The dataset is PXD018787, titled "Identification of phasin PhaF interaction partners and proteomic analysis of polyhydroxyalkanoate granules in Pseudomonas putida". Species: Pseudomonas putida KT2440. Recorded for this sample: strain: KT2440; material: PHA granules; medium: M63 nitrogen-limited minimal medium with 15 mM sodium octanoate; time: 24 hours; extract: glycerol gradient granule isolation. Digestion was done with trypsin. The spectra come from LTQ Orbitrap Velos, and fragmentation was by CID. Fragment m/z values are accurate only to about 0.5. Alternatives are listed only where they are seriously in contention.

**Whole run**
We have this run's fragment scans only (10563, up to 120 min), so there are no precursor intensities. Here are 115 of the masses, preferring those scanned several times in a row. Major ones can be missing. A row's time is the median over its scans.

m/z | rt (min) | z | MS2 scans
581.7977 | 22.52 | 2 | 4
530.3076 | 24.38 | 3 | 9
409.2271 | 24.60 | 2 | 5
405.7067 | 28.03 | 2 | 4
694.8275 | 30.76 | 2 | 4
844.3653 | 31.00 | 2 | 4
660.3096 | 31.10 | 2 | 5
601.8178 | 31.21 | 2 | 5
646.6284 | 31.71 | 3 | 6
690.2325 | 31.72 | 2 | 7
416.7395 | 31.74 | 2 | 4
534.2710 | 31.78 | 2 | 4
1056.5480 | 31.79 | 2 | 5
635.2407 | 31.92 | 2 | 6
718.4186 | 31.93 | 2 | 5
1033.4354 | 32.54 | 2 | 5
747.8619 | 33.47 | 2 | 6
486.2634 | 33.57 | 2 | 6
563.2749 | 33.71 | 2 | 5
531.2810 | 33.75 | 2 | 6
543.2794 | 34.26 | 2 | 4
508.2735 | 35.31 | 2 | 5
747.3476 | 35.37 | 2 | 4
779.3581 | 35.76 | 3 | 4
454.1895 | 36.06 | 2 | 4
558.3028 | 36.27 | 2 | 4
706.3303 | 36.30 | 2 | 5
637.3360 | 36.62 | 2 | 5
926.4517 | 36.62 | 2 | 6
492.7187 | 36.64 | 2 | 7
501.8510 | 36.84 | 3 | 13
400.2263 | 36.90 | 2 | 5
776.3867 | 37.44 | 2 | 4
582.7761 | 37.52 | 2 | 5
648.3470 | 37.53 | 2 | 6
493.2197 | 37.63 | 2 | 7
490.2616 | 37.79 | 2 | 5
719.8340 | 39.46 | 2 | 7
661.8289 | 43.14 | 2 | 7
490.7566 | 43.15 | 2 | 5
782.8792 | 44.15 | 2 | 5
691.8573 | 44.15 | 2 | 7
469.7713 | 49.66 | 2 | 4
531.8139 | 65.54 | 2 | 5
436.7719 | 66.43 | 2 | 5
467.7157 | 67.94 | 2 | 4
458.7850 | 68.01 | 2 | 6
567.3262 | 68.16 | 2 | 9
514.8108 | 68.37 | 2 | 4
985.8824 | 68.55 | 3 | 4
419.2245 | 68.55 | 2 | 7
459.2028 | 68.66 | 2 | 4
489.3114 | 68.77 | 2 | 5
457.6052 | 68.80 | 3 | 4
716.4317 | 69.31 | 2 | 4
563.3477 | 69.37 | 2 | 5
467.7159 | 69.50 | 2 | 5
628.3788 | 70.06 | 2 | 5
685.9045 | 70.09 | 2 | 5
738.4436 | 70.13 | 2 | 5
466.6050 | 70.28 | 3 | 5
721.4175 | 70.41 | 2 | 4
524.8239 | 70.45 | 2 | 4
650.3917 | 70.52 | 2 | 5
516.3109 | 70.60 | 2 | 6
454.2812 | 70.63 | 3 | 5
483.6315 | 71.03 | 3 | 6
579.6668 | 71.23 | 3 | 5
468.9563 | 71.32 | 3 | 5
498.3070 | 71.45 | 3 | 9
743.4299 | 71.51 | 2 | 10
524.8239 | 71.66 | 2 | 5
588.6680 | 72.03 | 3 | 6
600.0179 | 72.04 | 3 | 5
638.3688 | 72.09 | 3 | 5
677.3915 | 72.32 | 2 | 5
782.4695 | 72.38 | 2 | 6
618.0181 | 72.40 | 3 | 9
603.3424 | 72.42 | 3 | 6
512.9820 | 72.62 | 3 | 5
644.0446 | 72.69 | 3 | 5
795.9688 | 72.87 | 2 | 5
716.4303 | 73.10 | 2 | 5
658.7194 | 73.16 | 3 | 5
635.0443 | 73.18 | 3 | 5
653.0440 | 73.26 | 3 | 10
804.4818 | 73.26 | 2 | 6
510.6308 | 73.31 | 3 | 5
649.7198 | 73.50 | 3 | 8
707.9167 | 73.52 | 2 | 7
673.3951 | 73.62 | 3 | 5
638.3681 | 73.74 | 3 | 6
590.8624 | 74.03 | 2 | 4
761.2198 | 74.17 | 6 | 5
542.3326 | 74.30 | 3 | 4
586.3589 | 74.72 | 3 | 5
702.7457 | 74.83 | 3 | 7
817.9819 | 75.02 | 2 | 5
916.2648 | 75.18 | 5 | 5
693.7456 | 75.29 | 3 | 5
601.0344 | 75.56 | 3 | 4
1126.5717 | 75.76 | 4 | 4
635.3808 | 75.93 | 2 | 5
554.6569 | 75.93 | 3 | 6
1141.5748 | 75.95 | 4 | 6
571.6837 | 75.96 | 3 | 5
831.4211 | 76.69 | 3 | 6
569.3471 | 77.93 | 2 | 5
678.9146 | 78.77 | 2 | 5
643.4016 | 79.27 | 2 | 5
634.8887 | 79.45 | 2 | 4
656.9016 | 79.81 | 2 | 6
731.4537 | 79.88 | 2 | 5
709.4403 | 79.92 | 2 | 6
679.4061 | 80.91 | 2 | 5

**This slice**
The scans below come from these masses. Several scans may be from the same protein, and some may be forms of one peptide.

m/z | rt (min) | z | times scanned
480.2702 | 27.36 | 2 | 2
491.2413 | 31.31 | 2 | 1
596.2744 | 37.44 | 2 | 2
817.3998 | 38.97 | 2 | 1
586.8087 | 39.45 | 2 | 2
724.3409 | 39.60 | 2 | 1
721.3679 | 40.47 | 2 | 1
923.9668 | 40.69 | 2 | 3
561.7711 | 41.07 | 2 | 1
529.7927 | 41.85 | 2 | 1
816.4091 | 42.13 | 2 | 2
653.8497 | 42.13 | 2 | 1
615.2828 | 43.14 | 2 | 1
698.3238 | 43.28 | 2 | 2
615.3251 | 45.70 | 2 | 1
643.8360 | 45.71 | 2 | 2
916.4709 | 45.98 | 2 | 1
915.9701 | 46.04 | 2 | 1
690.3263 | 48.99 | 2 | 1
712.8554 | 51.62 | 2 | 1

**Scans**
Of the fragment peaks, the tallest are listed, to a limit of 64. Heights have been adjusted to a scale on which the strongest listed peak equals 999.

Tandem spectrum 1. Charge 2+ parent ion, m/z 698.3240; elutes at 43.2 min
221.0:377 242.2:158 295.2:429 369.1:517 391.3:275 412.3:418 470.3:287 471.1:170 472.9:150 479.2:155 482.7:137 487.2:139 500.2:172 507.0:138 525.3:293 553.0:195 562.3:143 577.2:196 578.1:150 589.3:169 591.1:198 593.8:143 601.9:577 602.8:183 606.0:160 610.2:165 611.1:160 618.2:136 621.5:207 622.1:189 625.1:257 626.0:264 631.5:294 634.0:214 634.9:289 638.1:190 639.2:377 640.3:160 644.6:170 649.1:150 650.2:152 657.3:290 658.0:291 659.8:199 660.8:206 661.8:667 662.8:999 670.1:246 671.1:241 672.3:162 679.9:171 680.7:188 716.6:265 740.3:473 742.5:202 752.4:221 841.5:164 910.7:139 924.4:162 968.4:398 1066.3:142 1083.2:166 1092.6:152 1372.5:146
Peptide: AGLADDLTM(+15.99)TM(+15.99)PK
Assignment confidence: very high, 99%
Interpreted peaks:
221.0 377 none
242.2 158 b3
295.2 429 b4-H2O
369.1 517 none
391.3 275 y3
412.3 418 none
470.3 287 none
471.1 170 none
472.9 150 none
479.2 155 none
482.7 137 none
487.2 139 none
500.2 172 none
507.0 138 none
525.3 293 b6-H2O
553.0 195 none
562.3 143 none
577.2 196 none
578.1 150 none
589.3 169 none
591.1 198 none
593.8 143 none
601.9 577 none
602.8 183 none
606.0 160 none
610.2 165 none
611.1 160 none
618.2 136 none
621.5 207 none
622.1 189 none
625.1 257 none
626.0 264 none
631.5 294 none
634.0 214 none
634.9 289 none
638.1 190 b7-H2O
639.2 377 y5
640.3 160 y5 isotope
644.6 170 none
649.1 150 none
650.2 152 none
657.3 290 none
658.0 291 none
659.8 199 none
660.8 206 none
661.8 667 none
662.8 999 y12(2+)
670.1 246 none
671.1 241 none
672.3 162 none
679.9 171 none
680.7 188 none
716.6 265 none
740.3 473 y6
742.5 202 none
752.4 221 none
841.5 164 none
910.7 139 none
924.4 162 none
968.4 398 y8
1066.3 142 y9-NH3
1083.2 166 y9
1092.6 152 none
1372.5 146 none

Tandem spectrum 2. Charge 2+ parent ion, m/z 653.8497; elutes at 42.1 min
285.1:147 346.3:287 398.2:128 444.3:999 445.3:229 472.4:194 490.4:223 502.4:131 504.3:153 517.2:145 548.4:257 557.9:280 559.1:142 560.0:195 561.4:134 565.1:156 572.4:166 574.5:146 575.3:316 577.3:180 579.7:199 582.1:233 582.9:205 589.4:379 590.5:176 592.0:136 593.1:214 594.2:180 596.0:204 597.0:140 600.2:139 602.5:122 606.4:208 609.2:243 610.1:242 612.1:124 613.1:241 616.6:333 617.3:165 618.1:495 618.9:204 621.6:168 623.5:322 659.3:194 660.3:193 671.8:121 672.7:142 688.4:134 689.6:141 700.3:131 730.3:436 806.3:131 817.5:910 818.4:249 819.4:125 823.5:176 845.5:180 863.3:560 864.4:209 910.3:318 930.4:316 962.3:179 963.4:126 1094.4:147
Peptide: ASAFISASQPSIK
Assignment confidence: very high, 99%
Interpreted peaks:
285.1 147 none
346.3 287 none
398.2 128 none
444.3 999 y4
445.3 229 y4 isotope
472.4 194 none
490.4 223 b5
502.4 131 none
504.3 153 none
517.2 145 none
548.4 257 none
557.9 280 none
559.1 142 none
560.0 195 none
561.4 134 none
565.1 156 none
572.4 166 y5
574.5 146 none
575.3 316 y11(2+)
577.3 180 b6
579.7 199 none
582.1 233 none
582.9 205 none
589.4 379 none
590.5 176 none
592.0 136 none
593.1 214 none
594.2 180 none
596.0 204 none
597.0 140 none
600.2 139 none
602.5 122 none
606.4 208 none
609.2 243 none
610.1 242 none
612.1 124 none
613.1 241 none
616.6 333 none
617.3 165 none
618.1 495 y12(2+)
618.9 204 none
621.6 168 none
623.5 322 none
659.3 194 y6
660.3 193 none
671.8 121 none
672.7 142 none
688.4 134 none
689.6 141 none
700.3 131 none
730.3 436 y7
806.3 131 none
817.5 910 y8
818.4 249 y8 isotope
819.4 125 none
823.5 176 none
845.5 180 none
863.3 560 b9
864.4 209 b9 isotope
910.3 318 none
930.4 316 y9
962.3 179 none
963.4 126 none
1094.4 147 none

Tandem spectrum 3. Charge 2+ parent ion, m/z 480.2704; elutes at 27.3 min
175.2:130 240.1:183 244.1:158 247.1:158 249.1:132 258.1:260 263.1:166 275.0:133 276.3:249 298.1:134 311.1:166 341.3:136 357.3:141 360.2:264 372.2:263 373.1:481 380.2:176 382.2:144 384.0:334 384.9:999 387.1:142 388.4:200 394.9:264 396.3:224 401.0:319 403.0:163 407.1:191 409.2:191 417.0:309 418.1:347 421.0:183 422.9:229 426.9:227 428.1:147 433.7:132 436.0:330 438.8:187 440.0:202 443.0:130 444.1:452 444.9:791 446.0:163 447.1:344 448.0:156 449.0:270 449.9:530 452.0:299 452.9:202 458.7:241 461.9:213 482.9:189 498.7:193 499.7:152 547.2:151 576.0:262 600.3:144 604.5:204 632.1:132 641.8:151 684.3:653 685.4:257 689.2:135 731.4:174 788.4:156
Peptide: VEVKLDEK
Assignment confidence: high, 90%
Interpreted peaks:
175.2 130 none
240.1 183 none
244.1 158 none
247.1 158 none
249.1 132 none
258.1 260 none
263.1 166 none
275.0 133 none
276.3 249 y2
298.1 134 none
311.1 166 none
341.3 136 none
357.3 141 none
360.2 264 none
372.2 263 none
373.1 481 none
380.2 176 none
382.2 144 none
384.0 334 none
384.9 999 none
387.1 142 none
388.4 200 none
394.9 264 none
396.3 224 none
401.0 319 none
403.0 163 none
407.1 191 none
409.2 191 none
417.0 309 none
418.1 347 none
421.0 183 none
422.9 229 none
426.9 227 none
428.1 147 none
433.7 132 none
436.0 330 none
438.8 187 none
440.0 202 none
443.0 130 none
444.1 452 none
444.9 791 none
446.0 163 none
447.1 344 none
448.0 156 none
449.0 270 none
449.9 530 none
452.0 299 none
452.9 202 none
458.7 241 none
461.9 213 none
482.9 189 none
498.7 193 none
499.7 152 none
547.2 151 none
576.0 262 none
600.3 144 none
604.5 204 none
632.1 132 none
641.8 151 none
684.3 653 b6
685.4 257 b6 isotope
689.2 135 none
731.4 174 y6
788.4 156 none

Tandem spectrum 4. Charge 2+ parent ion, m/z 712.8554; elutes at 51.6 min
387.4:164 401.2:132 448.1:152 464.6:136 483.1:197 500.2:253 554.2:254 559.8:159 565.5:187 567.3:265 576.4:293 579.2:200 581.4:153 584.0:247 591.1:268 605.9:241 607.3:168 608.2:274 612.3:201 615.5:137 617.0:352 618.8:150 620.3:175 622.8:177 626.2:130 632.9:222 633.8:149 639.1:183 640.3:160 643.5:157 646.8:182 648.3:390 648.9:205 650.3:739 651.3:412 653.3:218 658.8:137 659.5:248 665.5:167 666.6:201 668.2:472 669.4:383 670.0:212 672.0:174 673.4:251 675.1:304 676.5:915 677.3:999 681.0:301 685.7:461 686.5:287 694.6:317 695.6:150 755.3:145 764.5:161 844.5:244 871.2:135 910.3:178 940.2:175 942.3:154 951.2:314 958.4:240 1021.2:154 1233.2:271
Peptide: (-17.03)-QVGAQNEAEQVLR
Assignment confidence: high, 90%
Interpreted peaks:
387.4 164 y3
401.2 132 none
448.1 152 none
464.6 136 none
483.1 197 none
500.2 253 none
554.2 254 none
559.8 159 none
565.5 187 none
567.3 265 none
576.4 293 none
579.2 200 none
581.4 153 b6
584.0 247 none
591.1 268 none
605.9 241 none
607.3 168 none
608.2 274 none
612.3 201 none
615.5 137 none
617.0 352 none
618.8 150 none
620.3 175 none
622.8 177 none
626.2 130 none
632.9 222 none
633.8 149 none
639.1 183 none
640.3 160 none
643.5 157 none
646.8 182 none
648.3 390 none
648.9 205 none
650.3 739 none
651.3 412 none
653.3 218 none
658.8 137 none
659.5 248 none
665.5 167 none
666.6 201 none
668.2 472 none
669.4 383 none
670.0 212 none
672.0 174 none
673.4 251 none
675.1 304 none
676.5 915 none
677.3 999 none
681.0 301 none
685.7 461 none
686.5 287 none
694.6 317 none
695.6 150 none
755.3 145 none
764.5 161 none
844.5 244 y7
871.2 135 none
910.3 178 b9
940.2 175 none
942.3 154 none
951.2 314 none
958.4 240 y8
1021.2 154 none
1233.2 271 none

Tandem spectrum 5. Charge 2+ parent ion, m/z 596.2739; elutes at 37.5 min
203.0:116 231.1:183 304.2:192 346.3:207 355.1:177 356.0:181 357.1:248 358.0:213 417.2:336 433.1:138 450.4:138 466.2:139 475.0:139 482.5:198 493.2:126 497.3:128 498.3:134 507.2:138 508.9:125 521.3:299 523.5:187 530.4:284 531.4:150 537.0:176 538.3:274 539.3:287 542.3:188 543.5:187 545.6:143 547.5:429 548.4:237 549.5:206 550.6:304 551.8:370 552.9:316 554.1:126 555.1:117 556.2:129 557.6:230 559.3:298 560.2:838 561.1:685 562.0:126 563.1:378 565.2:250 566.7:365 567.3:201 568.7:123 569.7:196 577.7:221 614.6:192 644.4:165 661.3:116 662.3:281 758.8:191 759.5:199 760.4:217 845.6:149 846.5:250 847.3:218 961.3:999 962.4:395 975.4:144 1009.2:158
Peptide: TEDSDNLLER
Assignment confidence: very high, 99%
Interpreted peaks:
203.0 116 none
231.1 183 b2
304.2 192 y2
346.3 207 b3
355.1 177 none
356.0 181 none
357.1 248 none
358.0 213 none
417.2 336 y3
433.1 138 b4
450.4 138 none
466.2 139 none
475.0 139 none
482.5 198 none
493.2 126 none
497.3 128 none
498.3 134 none
507.2 138 none
508.9 125 none
521.3 299 none
523.5 187 none
530.4 284 y4
531.4 150 none
537.0 176 none
538.3 274 none
539.3 287 none
542.3 188 none
543.5 187 none
545.6 143 none
547.5 429 none
548.4 237 none
549.5 206 none
550.6 304 none
551.8 370 none
552.9 316 none
554.1 126 none
555.1 117 none
556.2 129 none
557.6 230 none
559.3 298 none
560.2 838 none
561.1 685 none
562.0 126 none
563.1 378 none
565.2 250 none
566.7 365 none
567.3 201 none
568.7 123 none
569.7 196 none
577.7 221 none
614.6 192 none
644.4 165 y5
661.3 116 none
662.3 281 b6
758.8 191 none
759.5 199 y6
760.4 217 none
845.6 149 none
846.5 250 y7
847.3 218 none
961.3 999 y8
962.4 395 y8 isotope
975.4 144 none
1009.2 158 none

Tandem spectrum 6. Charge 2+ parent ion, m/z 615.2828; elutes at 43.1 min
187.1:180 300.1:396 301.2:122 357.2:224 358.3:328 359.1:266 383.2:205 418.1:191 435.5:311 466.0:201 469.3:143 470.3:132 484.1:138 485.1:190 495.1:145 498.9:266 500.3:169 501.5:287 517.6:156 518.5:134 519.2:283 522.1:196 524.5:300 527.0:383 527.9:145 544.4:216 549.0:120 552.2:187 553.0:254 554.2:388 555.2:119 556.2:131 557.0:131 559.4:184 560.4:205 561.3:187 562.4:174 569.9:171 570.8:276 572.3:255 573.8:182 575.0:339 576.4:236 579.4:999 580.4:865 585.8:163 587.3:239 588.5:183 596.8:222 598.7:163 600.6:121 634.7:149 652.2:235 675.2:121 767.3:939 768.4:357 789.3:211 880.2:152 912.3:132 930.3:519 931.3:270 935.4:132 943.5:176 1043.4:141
Peptide: unassigned

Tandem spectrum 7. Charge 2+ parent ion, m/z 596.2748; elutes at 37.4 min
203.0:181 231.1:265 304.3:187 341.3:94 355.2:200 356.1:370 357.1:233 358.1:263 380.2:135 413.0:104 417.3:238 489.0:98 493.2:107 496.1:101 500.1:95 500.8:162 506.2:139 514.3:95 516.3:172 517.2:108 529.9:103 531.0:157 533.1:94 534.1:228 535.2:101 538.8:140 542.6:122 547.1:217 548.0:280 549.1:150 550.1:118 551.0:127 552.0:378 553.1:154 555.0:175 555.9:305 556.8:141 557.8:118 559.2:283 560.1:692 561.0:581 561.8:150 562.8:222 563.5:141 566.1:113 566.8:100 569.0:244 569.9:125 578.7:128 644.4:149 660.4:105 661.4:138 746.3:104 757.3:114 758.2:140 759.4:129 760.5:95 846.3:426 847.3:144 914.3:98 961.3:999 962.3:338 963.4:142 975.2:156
Same precursor as scan 5 and at about the same time. Recurring here: that scan's b2, y2, y3, y5, y7 and y8.
Peptide: TEDSDNLLER
Assignment confidence: very high, 99%
Interpreted peaks:
203.0 181 a2
231.1 265 b2
304.3 187 y2
341.3 94 none
355.2 200 none
356.1 370 none
357.1 233 none
358.1 263 none
380.2 135 y6(2+)
413.0 104 none
417.3 238 y3
489.0 98 none
493.2 107 none
496.1 101 none
500.1 95 none
500.8 162 none
506.2 139 none
514.3 95 none
516.3 172 none
517.2 108 none
529.9 103 none
531.0 157 none
533.1 94 none
534.1 228 none
535.2 101 none
538.8 140 none
542.6 122 none
547.1 217 none
548.0 280 b5
549.1 150 none
550.1 118 none
551.0 127 none
552.0 378 none
553.1 154 none
555.0 175 none
555.9 305 none
556.8 141 none
557.8 118 none
559.2 283 none
560.1 692 none
561.0 581 none
561.8 150 none
562.8 222 none
563.5 141 none
566.1 113 none
566.8 100 none
569.0 244 none
569.9 125 none
578.7 128 none
644.4 149 y5
660.4 105 none
661.4 138 none
746.3 104 none
757.3 114 b7-H2O
758.2 140 b7-NH3
759.4 129 none
760.5 95 none
846.3 426 y7
847.3 144 y7 isotope
914.3 98 none
961.3 999 y8
962.3 338 y8 isotope
963.4 142 none
975.2 156 none

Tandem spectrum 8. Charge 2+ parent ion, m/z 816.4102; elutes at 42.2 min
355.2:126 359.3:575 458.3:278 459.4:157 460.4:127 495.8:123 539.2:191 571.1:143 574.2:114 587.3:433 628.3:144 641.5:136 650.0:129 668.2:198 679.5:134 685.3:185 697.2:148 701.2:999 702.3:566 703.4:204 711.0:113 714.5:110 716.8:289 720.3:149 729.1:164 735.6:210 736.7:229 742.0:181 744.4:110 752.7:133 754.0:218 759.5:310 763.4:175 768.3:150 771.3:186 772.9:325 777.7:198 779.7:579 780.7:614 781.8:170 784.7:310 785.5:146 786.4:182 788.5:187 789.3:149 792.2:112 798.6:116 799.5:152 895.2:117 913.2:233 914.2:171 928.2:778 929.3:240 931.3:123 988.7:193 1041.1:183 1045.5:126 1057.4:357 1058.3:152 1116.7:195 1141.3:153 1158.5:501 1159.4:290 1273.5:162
Peptide: EVSSATEQVNEVALR
Assignment confidence: very high, 99%
Interpreted peaks:
355.2 126 none
359.3 575 y3
458.3 278 y4
459.4 157 none
460.4 127 none
495.8 123 none
539.2 191 none
571.1 143 none
574.2 114 none
587.3 433 y5
628.3 144 none
641.5 136 none
650.0 129 none
668.2 198 none
679.5 134 none
685.3 185 none
697.2 148 none
701.2 999 y6
702.3 566 y6 isotope
703.4 204 none
711.0 113 none
714.5 110 none
716.8 289 none
720.3 149 none
729.1 164 none
735.6 210 none
736.7 229 none
742.0 181 none
744.4 110 none
752.7 133 none
754.0 218 none
759.5 310 none
763.4 175 none
768.3 150 none
771.3 186 none
772.9 325 none
777.7 198 none
779.7 579 none
780.7 614 none
781.8 170 none
784.7 310 none
785.5 146 none
786.4 182 none
788.5 187 none
789.3 149 none
792.2 112 none
798.6 116 none
799.5 152 none
895.2 117 none
913.2 233 b9-H2O
914.2 171 b9-H2O isotope
928.2 778 y8
929.3 240 y8 isotope
931.3 123 b9
988.7 193 none
1041.1 183 none
1045.5 126 b10
1057.4 357 y9
1058.3 152 y9 isotope
1116.7 195 none
1141.3 153 none
1158.5 501 y10
1159.4 290 y10 isotope
1273.5 162 b12

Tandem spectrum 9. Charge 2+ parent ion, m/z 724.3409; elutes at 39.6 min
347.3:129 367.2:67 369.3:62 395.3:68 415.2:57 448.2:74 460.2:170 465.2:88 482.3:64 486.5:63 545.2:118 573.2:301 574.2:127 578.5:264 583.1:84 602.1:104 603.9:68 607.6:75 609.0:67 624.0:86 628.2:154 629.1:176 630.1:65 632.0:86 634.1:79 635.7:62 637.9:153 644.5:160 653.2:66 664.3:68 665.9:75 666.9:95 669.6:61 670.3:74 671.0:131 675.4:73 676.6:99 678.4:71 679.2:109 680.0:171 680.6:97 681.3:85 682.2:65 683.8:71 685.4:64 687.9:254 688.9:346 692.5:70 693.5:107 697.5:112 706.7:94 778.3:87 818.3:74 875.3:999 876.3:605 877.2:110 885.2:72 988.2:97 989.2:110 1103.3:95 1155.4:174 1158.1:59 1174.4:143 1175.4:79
Peptide: LC(+57.02)ADLPSQDSVSR
Assignment confidence: very high, 99%
Interpreted peaks:
347.3 129 none
367.2 67 none
369.3 62 none
395.3 68 none
415.2 57 none
448.2 74 y4
460.2 170 b4
465.2 88 none
482.3 64 none
486.5 63 none
545.2 118 a5 or y5-H2O
573.2 301 b5
574.2 127 b5 isotope
578.5 264 none
583.1 84 none
602.1 104 none
603.9 68 none
607.6 75 none
609.0 67 none
624.0 86 none
628.2 154 none
629.1 176 none
630.1 65 none
632.0 86 none
634.1 79 none
635.7 62 none
637.9 153 none
644.5 160 none
653.2 66 none
664.3 68 none
665.9 75 none
666.9 95 none
669.6 61 none
670.3 74 b6
671.0 131 none
675.4 73 none
676.6 99 none
678.4 71 none
679.2 109 none
680.0 171 none
680.6 97 none
681.3 85 none
682.2 65 none
683.8 71 none
685.4 64 none
687.9 254 none
688.9 346 none
692.5 70 none
693.5 107 none
697.5 112 none
706.7 94 none
778.3 87 y7
818.3 74 none
875.3 999 y8
876.3 605 y8 isotope
877.2 110 none
885.2 72 b8
988.2 97 y9
989.2 110 none
1103.3 95 y10
1155.4 174 none
1158.1 59 none
1174.4 143 y11
1175.4 79 y11 isotope

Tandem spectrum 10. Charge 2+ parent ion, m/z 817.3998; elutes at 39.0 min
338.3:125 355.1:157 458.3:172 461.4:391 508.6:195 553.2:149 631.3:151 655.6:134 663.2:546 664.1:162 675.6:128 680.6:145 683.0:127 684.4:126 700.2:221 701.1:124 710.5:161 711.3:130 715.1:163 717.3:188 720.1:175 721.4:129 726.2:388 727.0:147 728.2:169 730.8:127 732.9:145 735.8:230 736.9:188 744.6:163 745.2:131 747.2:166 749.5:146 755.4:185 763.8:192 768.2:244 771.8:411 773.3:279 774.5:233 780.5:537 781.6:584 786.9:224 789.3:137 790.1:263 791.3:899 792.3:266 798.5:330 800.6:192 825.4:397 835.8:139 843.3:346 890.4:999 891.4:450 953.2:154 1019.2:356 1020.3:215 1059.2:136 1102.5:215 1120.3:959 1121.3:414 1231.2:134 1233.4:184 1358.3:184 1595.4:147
Peptide: LTGELTEVQSDGQTR
Assignment confidence: very high, 99%
Interpreted peaks:
338.3 125 none
355.1 157 none
458.3 172 none
461.4 391 y4
508.6 195 none
553.2 149 none
631.3 151 none
655.6 134 none
663.2 546 y6
664.1 162 y6 isotope
675.6 128 none
680.6 145 none
683.0 127 none
684.4 126 none
700.2 221 none
701.1 124 none
710.5 161 y13(2+)
711.3 130 none
715.1 163 none
717.3 188 none
720.1 175 none
721.4 129 none
726.2 388 b7-H2O
727.0 147 none
728.2 169 none
730.8 127 none
732.9 145 none
735.8 230 none
736.9 188 none
744.6 163 none
745.2 131 none
747.2 166 none
749.5 146 none
755.4 185 none
763.8 192 none
768.2 244 none
771.8 411 none
773.3 279 y7-H2O
774.5 233 none
780.5 537 none
781.6 584 none
786.9 224 none
789.3 137 none
790.1 263 none
791.3 899 y7
792.3 266 y7 isotope
798.5 330 none
800.6 192 none
825.4 397 b8-H2O
835.8 139 none
843.3 346 b8
890.4 999 y8
891.4 450 y8 isotope
953.2 154 none
1019.2 356 y9
1020.3 215 y9 isotope
1059.2 136 none
1102.5 215 none
1120.3 959 y10
1121.3 414 y10 isotope
1231.2 134 none
1233.4 184 y11
1358.3 184 none
1595.4 147 none

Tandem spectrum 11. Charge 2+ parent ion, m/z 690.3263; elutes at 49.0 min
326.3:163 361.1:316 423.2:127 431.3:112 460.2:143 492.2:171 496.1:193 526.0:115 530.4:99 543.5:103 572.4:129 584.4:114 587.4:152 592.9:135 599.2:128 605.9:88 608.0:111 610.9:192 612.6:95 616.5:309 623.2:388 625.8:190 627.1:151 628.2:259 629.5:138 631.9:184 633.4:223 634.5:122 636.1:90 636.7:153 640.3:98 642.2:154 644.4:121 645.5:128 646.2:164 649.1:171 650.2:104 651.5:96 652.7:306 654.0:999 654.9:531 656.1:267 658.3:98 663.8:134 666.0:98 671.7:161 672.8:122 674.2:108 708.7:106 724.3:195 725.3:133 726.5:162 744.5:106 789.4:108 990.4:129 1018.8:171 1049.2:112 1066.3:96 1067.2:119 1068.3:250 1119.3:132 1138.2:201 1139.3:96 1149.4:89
Relative to scan 1, the neutral mass is about 16.00 Da lighter. Moved by the same mass: scan 1's y5 to 623.2, y6 to 724.3, y9 to 1067.2.
Peptide: AGLADDLTMTM(+15.99)PK
Assignment confidence: high, 85%
Alternatives: AGLADDLTM(+15.99)TMPK [very low, 10%]
Interpreted peaks for the leading candidate:
326.3 163 none
361.1 316 none
423.2 127 none
431.3 112 none
460.2 143 none
492.2 171 y4
496.1 193 none
526.0 115 none
530.4 99 none
543.5 103 none
572.4 129 none
584.4 114 none
587.4 152 none
592.9 135 none
599.2 128 none
605.9 88 none
608.0 111 none
610.9 192 none
612.6 95 none
616.5 309 none
623.2 388 y5
625.8 190 none
627.1 151 none
628.2 259 none
629.5 138 none
631.9 184 none
633.4 223 none
634.5 122 none
636.1 90 none
636.7 153 none
640.3 98 none
642.2 154 none
644.4 121 none
645.5 128 none
646.2 164 none
649.1 171 none
650.2 104 none
651.5 96 none
652.7 306 none
654.0 999 none
654.9 531 none
656.1 267 none
658.3 98 none
663.8 134 none
666.0 98 none
671.7 161 none
672.8 122 none
674.2 108 none
708.7 106 none
724.3 195 y6
725.3 133 none
726.5 162 none
744.5 106 none
789.4 108 none
990.4 129 none
1018.8 171 none
1049.2 112 none
1066.3 96 none
1067.2 119 y9
1068.3 250 none
1119.3 132 none
1138.2 201 none
1139.3 96 none
1149.4 89 none

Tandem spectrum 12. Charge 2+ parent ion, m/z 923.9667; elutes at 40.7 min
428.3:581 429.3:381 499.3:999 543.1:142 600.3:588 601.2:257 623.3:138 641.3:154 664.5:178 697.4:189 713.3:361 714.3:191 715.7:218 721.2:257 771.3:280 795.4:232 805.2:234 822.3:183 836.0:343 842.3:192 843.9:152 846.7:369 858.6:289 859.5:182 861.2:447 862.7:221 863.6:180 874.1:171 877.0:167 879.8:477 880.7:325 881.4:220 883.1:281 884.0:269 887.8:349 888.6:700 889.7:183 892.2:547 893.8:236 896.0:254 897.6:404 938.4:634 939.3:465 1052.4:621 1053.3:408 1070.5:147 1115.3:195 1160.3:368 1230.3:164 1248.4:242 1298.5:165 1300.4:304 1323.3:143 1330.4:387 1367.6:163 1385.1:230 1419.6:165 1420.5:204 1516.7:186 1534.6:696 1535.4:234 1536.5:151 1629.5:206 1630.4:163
Peptide: LQASM(+15.99)TM(+15.99)NPQLTAPIAK
Assignment confidence: very high, 99%
Interpreted peaks:
428.3 581 y4
429.3 381 none
499.3 999 y5
543.1 142 none
600.3 588 y6
601.2 257 y6 isotope
623.3 138 none
641.3 154 none
664.5 178 none
697.4 189 none
713.3 361 y7
714.3 191 y7 isotope
715.7 218 none
721.2 257 none
771.3 280 none
795.4 232 b7
805.2 234 none
822.3 183 none
836.0 343 none
842.3 192 none
843.9 152 none
846.7 369 none
858.6 289 none
859.5 182 none
861.2 447 none
862.7 221 none
863.6 180 none
874.1 171 none
877.0 167 none
879.8 477 none
880.7 325 none
881.4 220 none
883.1 281 none
884.0 269 none
887.8 349 none
888.6 700 none
889.7 183 none
892.2 547 none
893.8 236 none
896.0 254 none
897.6 404 none
938.4 634 y9
939.3 465 y9 isotope
1052.4 621 y10
1053.3 408 y10 isotope
1070.5 147 none
1115.3 195 none
1160.3 368 none
1230.3 164 b11-NH3
1248.4 242 none
1298.5 165 none
1300.4 304 y12
1323.3 143 none
1330.4 387 b12-H2O
1367.6 163 none
1385.1 230 none
1419.6 165 b13
1420.5 204 none
1516.7 186 b14
1534.6 696 y14
1535.4 234 y14 isotope
1536.5 151 none
1629.5 206 b15
1630.4 163 b15 isotope

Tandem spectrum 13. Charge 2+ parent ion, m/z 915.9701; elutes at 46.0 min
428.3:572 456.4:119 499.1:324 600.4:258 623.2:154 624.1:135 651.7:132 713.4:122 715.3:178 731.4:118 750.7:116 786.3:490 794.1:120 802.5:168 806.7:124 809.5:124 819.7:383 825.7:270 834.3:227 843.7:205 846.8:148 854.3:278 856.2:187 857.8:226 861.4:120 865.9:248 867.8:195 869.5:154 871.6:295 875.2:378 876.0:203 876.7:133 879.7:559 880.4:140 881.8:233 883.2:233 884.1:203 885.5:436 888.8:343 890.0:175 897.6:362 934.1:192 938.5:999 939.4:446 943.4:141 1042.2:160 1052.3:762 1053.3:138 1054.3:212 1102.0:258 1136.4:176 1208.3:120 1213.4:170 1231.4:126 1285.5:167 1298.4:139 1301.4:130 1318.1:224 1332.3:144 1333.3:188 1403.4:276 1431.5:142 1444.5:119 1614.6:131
Against scan 12, the neutral mass is about 15.99 Da lighter. Recurring here: scan 12's y4, y5, y7, y9 and y10. Moved by the same mass: scan 12's b13 to 1403.4.
Peptide: LQASMTM(+15.99)NPQLTAPIAK
Assignment confidence: moderate, 75%
Alternatives: LQASM(+15.99)TMNPQLTAPIAK [very low, 15%]
Interpreted peaks for the leading candidate:
428.3 572 y4
456.4 119 none
499.1 324 y5
600.4 258 y6 or y11(2+)
623.2 154 none
624.1 135 none
651.7 132 none
713.4 122 y7
715.3 178 none
731.4 118 none
750.7 116 none
786.3 490 none
794.1 120 none
802.5 168 none
806.7 124 none
809.5 124 none
819.7 383 none
825.7 270 none
834.3 227 none
843.7 205 none
846.8 148 none
854.3 278 none
856.2 187 none
857.8 226 none
861.4 120 none
865.9 248 none
867.8 195 none
869.5 154 none
871.6 295 none
875.2 378 b8-H2O
876.0 203 b8-H2O isotope
876.7 133 none
879.7 559 none
880.4 140 none
881.8 233 none
883.2 233 none
884.1 203 none
885.5 436 none
888.8 343 none
890.0 175 none
897.6 362 none
934.1 192 none
938.5 999 y9
939.4 446 y9 isotope
943.4 141 none
1042.2 160 none
1052.3 762 y10
1053.3 138 y10 isotope
1054.3 212 none
1102.0 258 none
1136.4 176 none
1208.3 120 none
1213.4 170 b11-H2O
1231.4 126 b11
1285.5 167 none
1298.4 139 none
1301.4 130 none
1318.1 224 none
1332.3 144 b12
1333.3 188 none
1403.4 276 b13
1431.5 142 y13
1444.5 119 none
1614.6 131 none

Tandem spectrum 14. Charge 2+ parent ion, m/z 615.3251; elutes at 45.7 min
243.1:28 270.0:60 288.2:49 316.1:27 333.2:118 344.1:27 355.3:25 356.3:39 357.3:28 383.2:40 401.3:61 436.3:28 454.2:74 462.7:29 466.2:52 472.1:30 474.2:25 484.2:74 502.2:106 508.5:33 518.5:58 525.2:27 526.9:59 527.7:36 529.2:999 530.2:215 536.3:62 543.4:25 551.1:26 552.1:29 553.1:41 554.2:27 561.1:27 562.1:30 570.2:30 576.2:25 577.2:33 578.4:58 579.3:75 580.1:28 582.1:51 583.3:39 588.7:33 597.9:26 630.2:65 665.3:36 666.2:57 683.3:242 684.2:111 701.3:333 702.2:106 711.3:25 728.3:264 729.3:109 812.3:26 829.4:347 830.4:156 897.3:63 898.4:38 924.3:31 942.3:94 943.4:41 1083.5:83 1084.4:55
Peptide: GTELTQAPVWK
Assignment confidence: very high, 99%
Interpreted peaks:
243.1 28 none
270.0 60 b3-H2O
288.2 49 none
316.1 27 y2-NH3
333.2 118 y2
344.1 27 none
355.3 25 none
356.3 39 none
357.3 28 none
383.2 40 none
401.3 61 none
436.3 28 none
454.2 74 none
462.7 29 none
466.2 52 none
472.1 30 none
474.2 25 none
484.2 74 none
502.2 106 b5
508.5 33 none
518.5 58 none
525.2 27 none
526.9 59 none
527.7 36 none
529.2 999 y4
530.2 215 y4 isotope
536.3 62 none
543.4 25 none
551.1 26 none
552.1 29 none
553.1 41 none
554.2 27 none
561.1 27 none
562.1 30 none
570.2 30 none
576.2 25 none
577.2 33 none
578.4 58 none
579.3 75 none
580.1 28 none
582.1 51 none
583.3 39 none
588.7 33 none
597.9 26 none
630.2 65 b6
665.3 36 none
666.2 57 none
683.3 242 b7-H2O
684.2 111 none
701.3 333 b7
702.2 106 b7 isotope
711.3 25 y6-NH3
728.3 264 y6
729.3 109 y6 isotope
812.3 26 y7-NH3
829.4 347 y7
830.4 156 y7 isotope
897.3 63 b9
898.4 38 b9 isotope
924.3 31 y8-H2O
942.3 94 y8
943.4 41 y8 isotope
1083.5 83 b10
1084.4 55 b10 isotope

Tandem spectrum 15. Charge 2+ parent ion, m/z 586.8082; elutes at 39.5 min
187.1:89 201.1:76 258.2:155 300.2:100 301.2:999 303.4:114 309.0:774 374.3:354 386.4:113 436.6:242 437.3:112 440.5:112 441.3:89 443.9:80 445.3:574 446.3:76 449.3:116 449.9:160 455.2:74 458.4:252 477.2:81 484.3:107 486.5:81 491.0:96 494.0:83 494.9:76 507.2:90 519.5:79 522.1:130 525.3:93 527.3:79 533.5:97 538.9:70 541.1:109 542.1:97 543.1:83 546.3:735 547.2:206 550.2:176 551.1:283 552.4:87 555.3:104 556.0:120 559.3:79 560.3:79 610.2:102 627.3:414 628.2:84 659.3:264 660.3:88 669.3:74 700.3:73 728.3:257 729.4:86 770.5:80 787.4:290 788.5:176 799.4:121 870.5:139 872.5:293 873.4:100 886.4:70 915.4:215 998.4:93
Peptide: AWQQLTAAQR
Assignment confidence: very high, 99%
Interpreted peaks:
187.1 89 none
201.1 76 none
258.2 155 b2
300.2 100 none
301.2 999 none
303.4 114 y2
309.0 774 none
374.3 354 y3
386.4 113 b3
436.6 242 none
437.3 112 none
440.5 112 none
441.3 89 none
443.9 80 none
445.3 574 y4
446.3 76 y4 isotope
449.3 116 none
449.9 160 none
455.2 74 none
458.4 252 y8(2+)
477.2 81 none
484.3 107 none
486.5 81 none
491.0 96 none
494.0 83 none
494.9 76 none
507.2 90 none
519.5 79 none
522.1 130 none
525.3 93 none
527.3 79 none
533.5 97 none
538.9 70 none
541.1 109 none
542.1 97 none
543.1 83 none
546.3 735 y5
547.2 206 y5 isotope
550.2 176 none
551.1 283 none
552.4 87 none
555.3 104 none
556.0 120 none
559.3 79 none
560.3 79 none
610.2 102 b5-NH3
627.3 414 b5
628.2 84 b5 isotope
659.3 264 y6
660.3 88 y6 isotope
669.3 74 none
700.3 73 a6
728.3 257 b6
729.4 86 b6 isotope
770.5 80 y7-NH3
787.4 290 y7
788.5 176 y7 isotope
799.4 121 b7
870.5 139 b8
872.5 293 none
873.4 100 none
886.4 70 none
915.4 215 y8
998.4 93 b9

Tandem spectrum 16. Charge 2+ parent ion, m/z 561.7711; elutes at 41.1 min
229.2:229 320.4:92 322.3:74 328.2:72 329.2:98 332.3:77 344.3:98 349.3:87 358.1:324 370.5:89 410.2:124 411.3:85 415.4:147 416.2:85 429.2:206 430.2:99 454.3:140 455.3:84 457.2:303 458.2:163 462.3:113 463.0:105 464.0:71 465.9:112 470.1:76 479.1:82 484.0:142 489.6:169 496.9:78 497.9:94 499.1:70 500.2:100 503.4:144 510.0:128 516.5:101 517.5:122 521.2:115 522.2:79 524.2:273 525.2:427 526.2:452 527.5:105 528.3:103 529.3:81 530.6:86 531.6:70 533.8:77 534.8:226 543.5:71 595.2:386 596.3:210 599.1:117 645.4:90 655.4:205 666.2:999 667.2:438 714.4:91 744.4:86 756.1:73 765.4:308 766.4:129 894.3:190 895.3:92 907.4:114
Peptide: IDEVAADSFR
Assignment confidence: very high, 99%
Interpreted peaks:
229.2 229 b2
320.4 92 none
322.3 74 y2
328.2 72 none
329.2 98 none
332.3 77 none
344.3 98 none
349.3 87 none
358.1 324 b3
370.5 89 none
410.2 124 none
411.3 85 none
415.4 147 none
416.2 85 none
429.2 206 a4
430.2 99 none
454.3 140 none
455.3 84 none
457.2 303 b4
458.2 163 none
462.3 113 none
463.0 105 none
464.0 71 none
465.9 112 none
470.1 76 none
479.1 82 none
484.0 142 none
489.6 169 none
496.9 78 none
497.9 94 none
499.1 70 none
500.2 100 none
503.4 144 none
510.0 128 none
516.5 101 none
517.5 122 none
521.2 115 none
522.2 79 none
524.2 273 y4
525.2 427 none
526.2 452 none
527.5 105 none
528.3 103 none
529.3 81 none
530.6 86 none
531.6 70 none
533.8 77 none
534.8 226 none
543.5 71 none
595.2 386 y5
596.3 210 none
599.1 117 b6
645.4 90 none
655.4 205 none
666.2 999 y6
667.2 438 y6 isotope
714.4 91 b7
744.4 86 none
756.1 73 none
765.4 308 y7
766.4 129 y7 isotope
894.3 190 y8
895.3 92 y8 isotope
907.4 114 none

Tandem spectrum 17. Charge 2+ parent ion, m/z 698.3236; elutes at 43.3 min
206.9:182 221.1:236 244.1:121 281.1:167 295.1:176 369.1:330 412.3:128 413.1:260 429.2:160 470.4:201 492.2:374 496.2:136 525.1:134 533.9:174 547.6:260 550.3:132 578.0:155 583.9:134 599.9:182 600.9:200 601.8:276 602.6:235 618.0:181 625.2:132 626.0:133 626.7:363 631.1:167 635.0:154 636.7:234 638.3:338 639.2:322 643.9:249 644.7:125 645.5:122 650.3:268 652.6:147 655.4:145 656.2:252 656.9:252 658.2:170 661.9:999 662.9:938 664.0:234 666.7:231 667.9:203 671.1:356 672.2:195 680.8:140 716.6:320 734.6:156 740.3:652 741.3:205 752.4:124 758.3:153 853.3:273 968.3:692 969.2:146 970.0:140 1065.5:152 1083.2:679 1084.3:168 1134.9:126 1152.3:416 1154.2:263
The same precursor as scan 1 and at about the same time. Shared peaks include that scan's y5, y6, y8 and y9.
Peptide: AGLADDLTM(+15.99)TM(+15.99)PK
Assignment confidence: very high, 99%
Interpreted peaks:
206.9 182 none
221.1 236 none
244.1 121 y2
281.1 167 none
295.1 176 b4-H2O
369.1 330 none
412.3 128 none
413.1 260 none
429.2 160 none
470.4 201 none
492.2 374 y4
496.2 136 none
525.1 134 b6-H2O
533.9 174 none
547.6 260 none
550.3 132 none
578.0 155 none
583.9 134 none
599.9 182 none
600.9 200 none
601.8 276 none
602.6 235 none
618.0 181 none
625.2 132 none
626.0 133 none
626.7 363 none
631.1 167 none
635.0 154 none
636.7 234 none
638.3 338 b7-H2O
639.2 322 y5
643.9 249 none
644.7 125 none
645.5 122 none
650.3 268 none
652.6 147 none
655.4 145 none
656.2 252 b7
656.9 252 none
658.2 170 none
661.9 999 none
662.9 938 none
664.0 234 none
666.7 231 none
667.9 203 none
671.1 356 none
672.2 195 none
680.8 140 none
716.6 320 none
734.6 156 none
740.3 652 y6
741.3 205 y6 isotope
752.4 124 none
758.3 153 none
853.3 273 y7
968.3 692 y8
969.2 146 y8 isotope
970.0 140 none
1065.5 152 none
1083.2 679 y9
1084.3 168 y9 isotope
1134.9 126 none
1152.3 416 b11
1154.2 263 none

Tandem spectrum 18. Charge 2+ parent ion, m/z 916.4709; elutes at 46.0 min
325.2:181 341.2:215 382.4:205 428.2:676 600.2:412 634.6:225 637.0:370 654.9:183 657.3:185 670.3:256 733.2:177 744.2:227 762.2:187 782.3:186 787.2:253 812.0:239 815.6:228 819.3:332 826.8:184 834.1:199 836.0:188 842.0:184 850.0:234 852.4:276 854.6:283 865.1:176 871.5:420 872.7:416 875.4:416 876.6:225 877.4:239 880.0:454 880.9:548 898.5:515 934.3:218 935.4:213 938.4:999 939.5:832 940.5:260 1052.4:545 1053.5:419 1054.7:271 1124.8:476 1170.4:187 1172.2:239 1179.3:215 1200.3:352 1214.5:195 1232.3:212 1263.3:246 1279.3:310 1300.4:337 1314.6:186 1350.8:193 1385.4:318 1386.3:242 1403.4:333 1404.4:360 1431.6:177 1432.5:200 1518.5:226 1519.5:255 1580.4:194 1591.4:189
Peptide: LQASMTM(+15.99)NPQLTAPIAK as its M+1 isotope
Assignment confidence: high, 90%
Alternatives: LQASM(+15.99)TMNPQLTAPIAK as its M+1 isotope [very low, 5%]
Interpreted peaks for the leading candidate:
325.2 181 none
341.2 215 none
382.4 205 none
428.2 676 y4
600.2 412 y6
634.6 225 none
637.0 370 none
654.9 183 none
657.3 185 none
670.3 256 none
733.2 177 none
744.2 227 none
762.2 187 b7-NH3
782.3 186 none
787.2 253 none
812.0 239 none
815.6 228 none
819.3 332 none
826.8 184 none
834.1 199 none
836.0 188 none
842.0 184 none
850.0 234 none
852.4 276 none
854.6 283 none
865.1 176 none
871.5 420 none
872.7 416 none
875.4 416 none
876.6 225 none
877.4 239 none
880.0 454 none
880.9 548 none
898.5 515 none
934.3 218 none
935.4 213 none
938.4 999 y9
939.5 832 none
940.5 260 none
1052.4 545 y10
1053.5 419 y10 isotope
1054.7 271 none
1124.8 476 none
1170.4 187 none
1172.2 239 none
1179.3 215 none
1200.3 352 none
1214.5 195 b11-NH3
1232.3 212 none
1263.3 246 none
1279.3 310 none
1300.4 337 y12
1314.6 186 none
1350.8 193 none
1385.4 318 b13-H2O
1386.3 242 b13-H2O isotope
1403.4 333 b13
1404.4 360 b13 isotope
1431.6 177 y13
1432.5 200 none
1518.5 226 y14
1519.5 255 y14 isotope
1580.4 194 none
1591.4 189 none

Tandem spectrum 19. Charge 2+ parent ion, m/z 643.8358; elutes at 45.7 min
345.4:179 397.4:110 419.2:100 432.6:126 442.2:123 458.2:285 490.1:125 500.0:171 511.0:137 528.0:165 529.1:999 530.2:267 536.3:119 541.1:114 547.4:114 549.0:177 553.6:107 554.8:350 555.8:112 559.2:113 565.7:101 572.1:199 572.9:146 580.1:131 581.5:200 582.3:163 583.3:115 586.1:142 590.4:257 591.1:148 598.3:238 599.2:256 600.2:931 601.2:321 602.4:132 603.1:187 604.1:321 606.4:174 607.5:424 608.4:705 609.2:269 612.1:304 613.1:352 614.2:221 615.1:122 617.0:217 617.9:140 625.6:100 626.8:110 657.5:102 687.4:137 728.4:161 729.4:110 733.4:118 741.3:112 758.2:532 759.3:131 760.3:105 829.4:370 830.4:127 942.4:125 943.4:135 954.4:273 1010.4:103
Against scan 14, this peptide measures about 57.02 Da heavier. Shared peaks include scan 14's y4, y6, y7 and y8. Shifted by that mass: that scan's b5 to 559.2, b6 to 687.4, b7 to 758.2, b9 to 954.4.
Peptide: (+57.02)-GTELTQAPVWK
Assignment confidence: low, 60%
Alternatives: GTE(+57.02)LTQAPVWK [very low, 10%]
Interpreted peaks for the leading candidate:
345.4 179 none
397.4 110 none
419.2 100 none
432.6 126 none
442.2 123 none
458.2 285 b4
490.1 125 none
500.0 171 none
511.0 137 none
528.0 165 none
529.1 999 y4
530.2 267 y4 isotope
536.3 119 none
541.1 114 none
547.4 114 none
549.0 177 none
553.6 107 none
554.8 350 none
555.8 112 none
559.2 113 b5
565.7 101 none
572.1 199 none
572.9 146 none
580.1 131 none
581.5 200 none
582.3 163 none
583.3 115 none
586.1 142 none
590.4 257 none
591.1 148 none
598.3 238 none
599.2 256 none
600.2 931 y5
601.2 321 y5 isotope
602.4 132 none
603.1 187 none
604.1 321 none
606.4 174 none
607.5 424 none
608.4 705 none
609.2 269 none
612.1 304 none
613.1 352 none
614.2 221 none
615.1 122 none
617.0 217 none
617.9 140 none
625.6 100 none
626.8 110 none
657.5 102 none
687.4 137 b6
728.4 161 y6
729.4 110 none
733.4 118 none
741.3 112 b7-NH3
758.2 532 b7
759.3 131 b7 isotope
760.3 105 none
829.4 370 y7
830.4 127 y7 isotope
942.4 125 y8
943.4 135 none
954.4 273 b9
1010.4 103 none

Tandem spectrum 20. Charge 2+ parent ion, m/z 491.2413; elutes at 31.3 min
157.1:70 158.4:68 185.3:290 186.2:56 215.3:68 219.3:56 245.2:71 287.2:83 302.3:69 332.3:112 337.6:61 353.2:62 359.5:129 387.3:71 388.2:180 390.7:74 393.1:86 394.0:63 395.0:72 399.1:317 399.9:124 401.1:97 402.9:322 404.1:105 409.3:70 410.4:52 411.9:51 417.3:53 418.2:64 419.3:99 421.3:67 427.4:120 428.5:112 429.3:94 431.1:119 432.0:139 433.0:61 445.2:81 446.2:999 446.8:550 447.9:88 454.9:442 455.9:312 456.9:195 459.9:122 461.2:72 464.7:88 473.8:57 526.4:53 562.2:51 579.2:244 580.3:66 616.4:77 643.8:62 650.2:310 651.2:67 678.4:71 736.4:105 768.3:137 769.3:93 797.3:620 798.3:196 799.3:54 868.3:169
Peptide: IAFAC(+57.02)GSQK
Assignment confidence: high, 85%
Interpreted peaks:
157.1 70 a2
158.4 68 none
185.3 290 none
186.2 56 none
215.3 68 none
219.3 56 none
245.2 71 none
287.2 83 none
302.3 69 none
332.3 112 b3
337.6 61 none
353.2 62 none
359.5 129 none
387.3 71 none
388.2 180 none
390.7 74 none
393.1 86 none
394.0 63 none
395.0 72 none
399.1 317 y7(2+)
399.9 124 none
401.1 97 none
402.9 322 none
404.1 105 none
409.3 70 none
410.4 52 none
411.9 51 none
417.3 53 none
418.2 64 none
419.3 99 y4
421.3 67 none
427.4 120 none
428.5 112 none
429.3 94 none
431.1 119 none
432.0 139 none
433.0 61 none
445.2 81 none
446.2 999 none
446.8 550 none
447.9 88 none
454.9 442 none
455.9 312 none
456.9 195 none
459.9 122 none
461.2 72 none
464.7 88 none
473.8 57 none
526.4 53 none
562.2 51 y5-NH3
579.2 244 y5
580.3 66 y5 isotope
616.4 77 none
643.8 62 none
650.2 310 y6
651.2 67 y6 isotope
678.4 71 none
736.4 105 none
768.3 137 none
769.3 93 none
797.3 620 y7
798.3 196 y7 isotope
799.3 54 none
868.3 169 y8

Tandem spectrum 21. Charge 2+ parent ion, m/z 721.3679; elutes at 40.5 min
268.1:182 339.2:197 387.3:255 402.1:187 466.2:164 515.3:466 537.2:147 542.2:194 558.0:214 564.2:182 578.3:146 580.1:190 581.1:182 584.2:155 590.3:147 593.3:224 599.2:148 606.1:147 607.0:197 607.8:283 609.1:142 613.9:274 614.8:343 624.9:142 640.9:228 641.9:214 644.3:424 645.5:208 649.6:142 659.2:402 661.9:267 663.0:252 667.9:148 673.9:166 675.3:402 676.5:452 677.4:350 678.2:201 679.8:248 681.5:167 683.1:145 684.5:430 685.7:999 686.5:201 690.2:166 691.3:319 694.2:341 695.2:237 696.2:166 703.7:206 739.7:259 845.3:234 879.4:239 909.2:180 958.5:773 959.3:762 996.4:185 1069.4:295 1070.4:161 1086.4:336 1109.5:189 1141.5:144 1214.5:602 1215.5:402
Peptide: QVGAQNEAEQVLR
Assignment confidence: very high, 99%
Interpreted peaks:
268.1 182 b3-NH3
339.2 197 b4-NH3
387.3 255 y3
402.1 187 none
466.2 164 b5-H2O
515.3 466 y4
537.2 147 none
542.2 194 none
558.0 214 none
564.2 182 none
578.3 146 none
580.1 190 none
581.1 182 none
584.2 155 none
590.3 147 none
593.3 224 none
599.2 148 none
606.1 147 none
607.0 197 none
607.8 283 y11(2+)
609.1 142 none
613.9 274 none
614.8 343 none
624.9 142 none
640.9 228 none
641.9 214 none
644.3 424 y5
645.5 208 none
649.6 142 none
659.2 402 none
661.9 267 none
663.0 252 none
667.9 148 none
673.9 166 none
675.3 402 none
676.5 452 none
677.4 350 none
678.2 201 none
679.8 248 none
681.5 167 none
683.1 145 none
684.5 430 none
685.7 999 none
686.5 201 none
690.2 166 none
691.3 319 none
694.2 341 none
695.2 237 none
696.2 166 none
703.7 206 none
739.7 259 none
845.3 234 none
879.4 239 none
909.2 180 none
958.5 773 y8
959.3 762 none
996.4 185 none
1069.4 295 none
1070.4 161 none
1086.4 336 y9
1109.5 189 none
1141.5 144 none
1214.5 602 y11
1215.5 402 y11 isotope

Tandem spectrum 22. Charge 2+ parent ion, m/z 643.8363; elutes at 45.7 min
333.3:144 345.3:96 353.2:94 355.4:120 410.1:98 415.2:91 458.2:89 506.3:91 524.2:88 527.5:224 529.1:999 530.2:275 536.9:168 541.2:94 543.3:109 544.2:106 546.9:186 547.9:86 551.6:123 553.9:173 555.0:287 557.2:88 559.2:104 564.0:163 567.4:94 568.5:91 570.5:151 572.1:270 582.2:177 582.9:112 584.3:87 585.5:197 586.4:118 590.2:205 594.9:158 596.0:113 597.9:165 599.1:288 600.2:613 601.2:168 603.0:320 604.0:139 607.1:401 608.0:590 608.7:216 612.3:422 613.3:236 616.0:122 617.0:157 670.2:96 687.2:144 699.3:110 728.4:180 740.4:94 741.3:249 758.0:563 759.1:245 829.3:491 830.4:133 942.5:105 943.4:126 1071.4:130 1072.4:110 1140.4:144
Relative to scan 14, the neutral mass is about 57.02 Da heavier. The peaks in common include that scan's y2, y4, y6, y7 and y8. Moved by the same mass: that scan's b5 to 559.2, b6 to 687.2, b7 to 758.0, b10 to 1140.4.
Peptide: (+57.02)-GTELTQAPVWK
Assignment confidence: moderate, 70%
Alternatives: GTE(+57.02)LTQAPVWK [very low, 10%]
Interpreted peaks for the leading candidate:
333.3 144 y2
345.3 96 none
353.2 94 none
355.4 120 none
410.1 98 none
415.2 91 y7(2+) or y3-NH3
458.2 89 b4
506.3 91 none
524.2 88 none
527.5 224 none
529.1 999 y4
530.2 275 y4 isotope
536.9 168 none
541.2 94 b5-H2O
543.3 109 none
544.2 106 none
546.9 186 none
547.9 86 none
551.6 123 none
553.9 173 none
555.0 287 none
557.2 88 none
559.2 104 b5
564.0 163 none
567.4 94 none
568.5 91 none
570.5 151 none
572.1 270 none
582.2 177 none
582.9 112 none
584.3 87 none
585.5 197 none
586.4 118 none
590.2 205 none
594.9 158 none
596.0 113 none
597.9 165 none
599.1 288 none
600.2 613 y5
601.2 168 y5 isotope
603.0 320 none
604.0 139 none
607.1 401 none
608.0 590 none
608.7 216 none
612.3 422 none
613.3 236 none
616.0 122 none
617.0 157 none
670.2 96 b6-NH3
687.2 144 b6
699.3 110 none
728.4 180 y6
740.4 94 none
741.3 249 b7-NH3
758.0 563 b7
759.1 245 b7 isotope
829.3 491 y7
830.4 133 y7 isotope
942.5 105 y8
943.4 126 none
1071.4 130 y9
1072.4 110 y9 isotope
1140.4 144 b10

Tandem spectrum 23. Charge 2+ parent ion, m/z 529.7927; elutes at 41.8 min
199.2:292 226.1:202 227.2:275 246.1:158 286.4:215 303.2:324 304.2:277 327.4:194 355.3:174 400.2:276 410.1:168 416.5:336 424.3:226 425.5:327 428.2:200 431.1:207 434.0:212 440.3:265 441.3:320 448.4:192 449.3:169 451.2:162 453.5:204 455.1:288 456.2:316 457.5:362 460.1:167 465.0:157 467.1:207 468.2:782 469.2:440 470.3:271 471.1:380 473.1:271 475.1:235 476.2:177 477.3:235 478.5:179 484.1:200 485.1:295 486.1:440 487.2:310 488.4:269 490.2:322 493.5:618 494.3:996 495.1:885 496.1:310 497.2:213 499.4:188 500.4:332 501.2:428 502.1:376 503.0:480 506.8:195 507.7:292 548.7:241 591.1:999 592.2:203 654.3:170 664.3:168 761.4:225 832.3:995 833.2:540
Peptide: LLAGLGETER
Assignment confidence: very high, 99%
Interpreted peaks:
199.2 292 a2
226.1 202 none
227.2 275 b2
246.1 158 none
286.4 215 none
303.2 324 none
304.2 277 none
327.4 194 none
355.3 174 b4
400.2 276 none
410.1 168 none
416.5 336 y8(2+)
424.3 226 none
425.5 327 none
428.2 200 none
431.1 207 none
434.0 212 none
440.3 265 none
441.3 320 none
448.4 192 none
449.3 169 none
451.2 162 none
453.5 204 none
455.1 288 none
456.2 316 none
457.5 362 none
460.1 167 none
465.0 157 none
467.1 207 none
468.2 782 b5
469.2 440 none
470.3 271 none
471.1 380 none
473.1 271 y9(2+)
475.1 235 none
476.2 177 none
477.3 235 none
478.5 179 none
484.1 200 none
485.1 295 none
486.1 440 none
487.2 310 none
488.4 269 none
490.2 322 none
493.5 618 none
494.3 996 none
495.1 885 none
496.1 310 none
497.2 213 none
499.4 188 none
500.4 332 none
501.2 428 none
502.1 376 none
503.0 480 none
506.8 195 none
507.7 292 none
548.7 241 none
591.1 999 y5
592.2 203 y5 isotope
654.3 170 b7
664.3 168 none
761.4 225 y7
832.3 995 y8
833.2 540 y8 isotope

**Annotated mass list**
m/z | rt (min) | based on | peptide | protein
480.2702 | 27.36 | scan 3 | VEVKLDEK | dacA
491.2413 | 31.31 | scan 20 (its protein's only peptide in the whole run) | IAFAC(+57.02)GSQK | Cytochrome C (Q88MB5) (rests on one peptide)
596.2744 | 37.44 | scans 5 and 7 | TEDSDNLLER | Heme biosynthesis protein (Q88RE2)
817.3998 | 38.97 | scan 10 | LTGELTEVQSDGQTR | mcpG
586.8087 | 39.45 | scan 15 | AWQQLTAAQR | Heme biosynthesis protein (Q88RE2)
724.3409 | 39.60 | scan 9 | LC(+57.02)ADLPSQDSVSR | DNA helicase-related protein (Q88GN0)
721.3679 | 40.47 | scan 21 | QVGAQNEAEQVLR | Heme biosynthesis protein (Q88RE2)
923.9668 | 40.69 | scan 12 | LQASM(+15.99)TM(+15.99)NPQLTAPIAK | dacA
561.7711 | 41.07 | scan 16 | IDEVAADSFR | DNA helicase-related protein (Q88GN0)
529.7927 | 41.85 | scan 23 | LLAGLGETER | Heme biosynthesis protein (Q88RE2)
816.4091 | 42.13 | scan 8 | EVSSATEQVNEVALR | mcpG
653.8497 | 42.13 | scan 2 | ASAFISASQPSIK | AsmA domain-containing protein (Q88R47)
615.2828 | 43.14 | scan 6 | unassigned | -
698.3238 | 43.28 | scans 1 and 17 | AGLADDLTM(+15.99)TM(+15.99)PK | dacA
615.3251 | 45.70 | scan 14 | GTELTQAPVWK | dacA
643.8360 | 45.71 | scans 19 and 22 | (+57.02)-GTELTQAPVWK (site uncertain) | dacA
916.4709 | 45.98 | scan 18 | LQASMTM(+15.99)NPQLTAPIAK as its M+1 isotope (site uncertain) | dacA
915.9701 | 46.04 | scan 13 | LQASMTM(+15.99)NPQLTAPIAK (site uncertain) | dacA
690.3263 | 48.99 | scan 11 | AGLADDLTMTM(+15.99)PK (site uncertain) | dacA
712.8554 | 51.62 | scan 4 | (-17.03)-QVGAQNEAEQVLR | Heme biosynthesis protein (Q88RE2)

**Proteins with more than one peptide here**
- Scans 1, 3, 11, 12, 13, 14, 17, 18 and 22: 4 peptides of serine-type D-Ala-D-Ala carboxypeptidase (dacA, Q88DM2). These scans cover residues 285-295, 303-315, 321-337 and 344-351 of its 386 residues. Scan 19 may belong here too.
- Scans 4, 5, 7, 15, 21 and 23: 4 peptides of Heme biosynthesis protein (PP_0189, Q88RE2). These scans cover residues 135-144, 257-266, 281-293 and 376-385 of its 412 residues.
- Scans 8 and 10: 2 peptides of Methyl-accepting chemotaxis protein McpG (mcpG, Q88N45). These scans cover residues 222-236 and 348-362 of its 624 residues.
- Scans 9 and 16: 2 peptides of DNA helicase-related protein (PP_3691, Q88GN0). These scans cover residues 75-84 and 1487-1499 of its 2207 residues.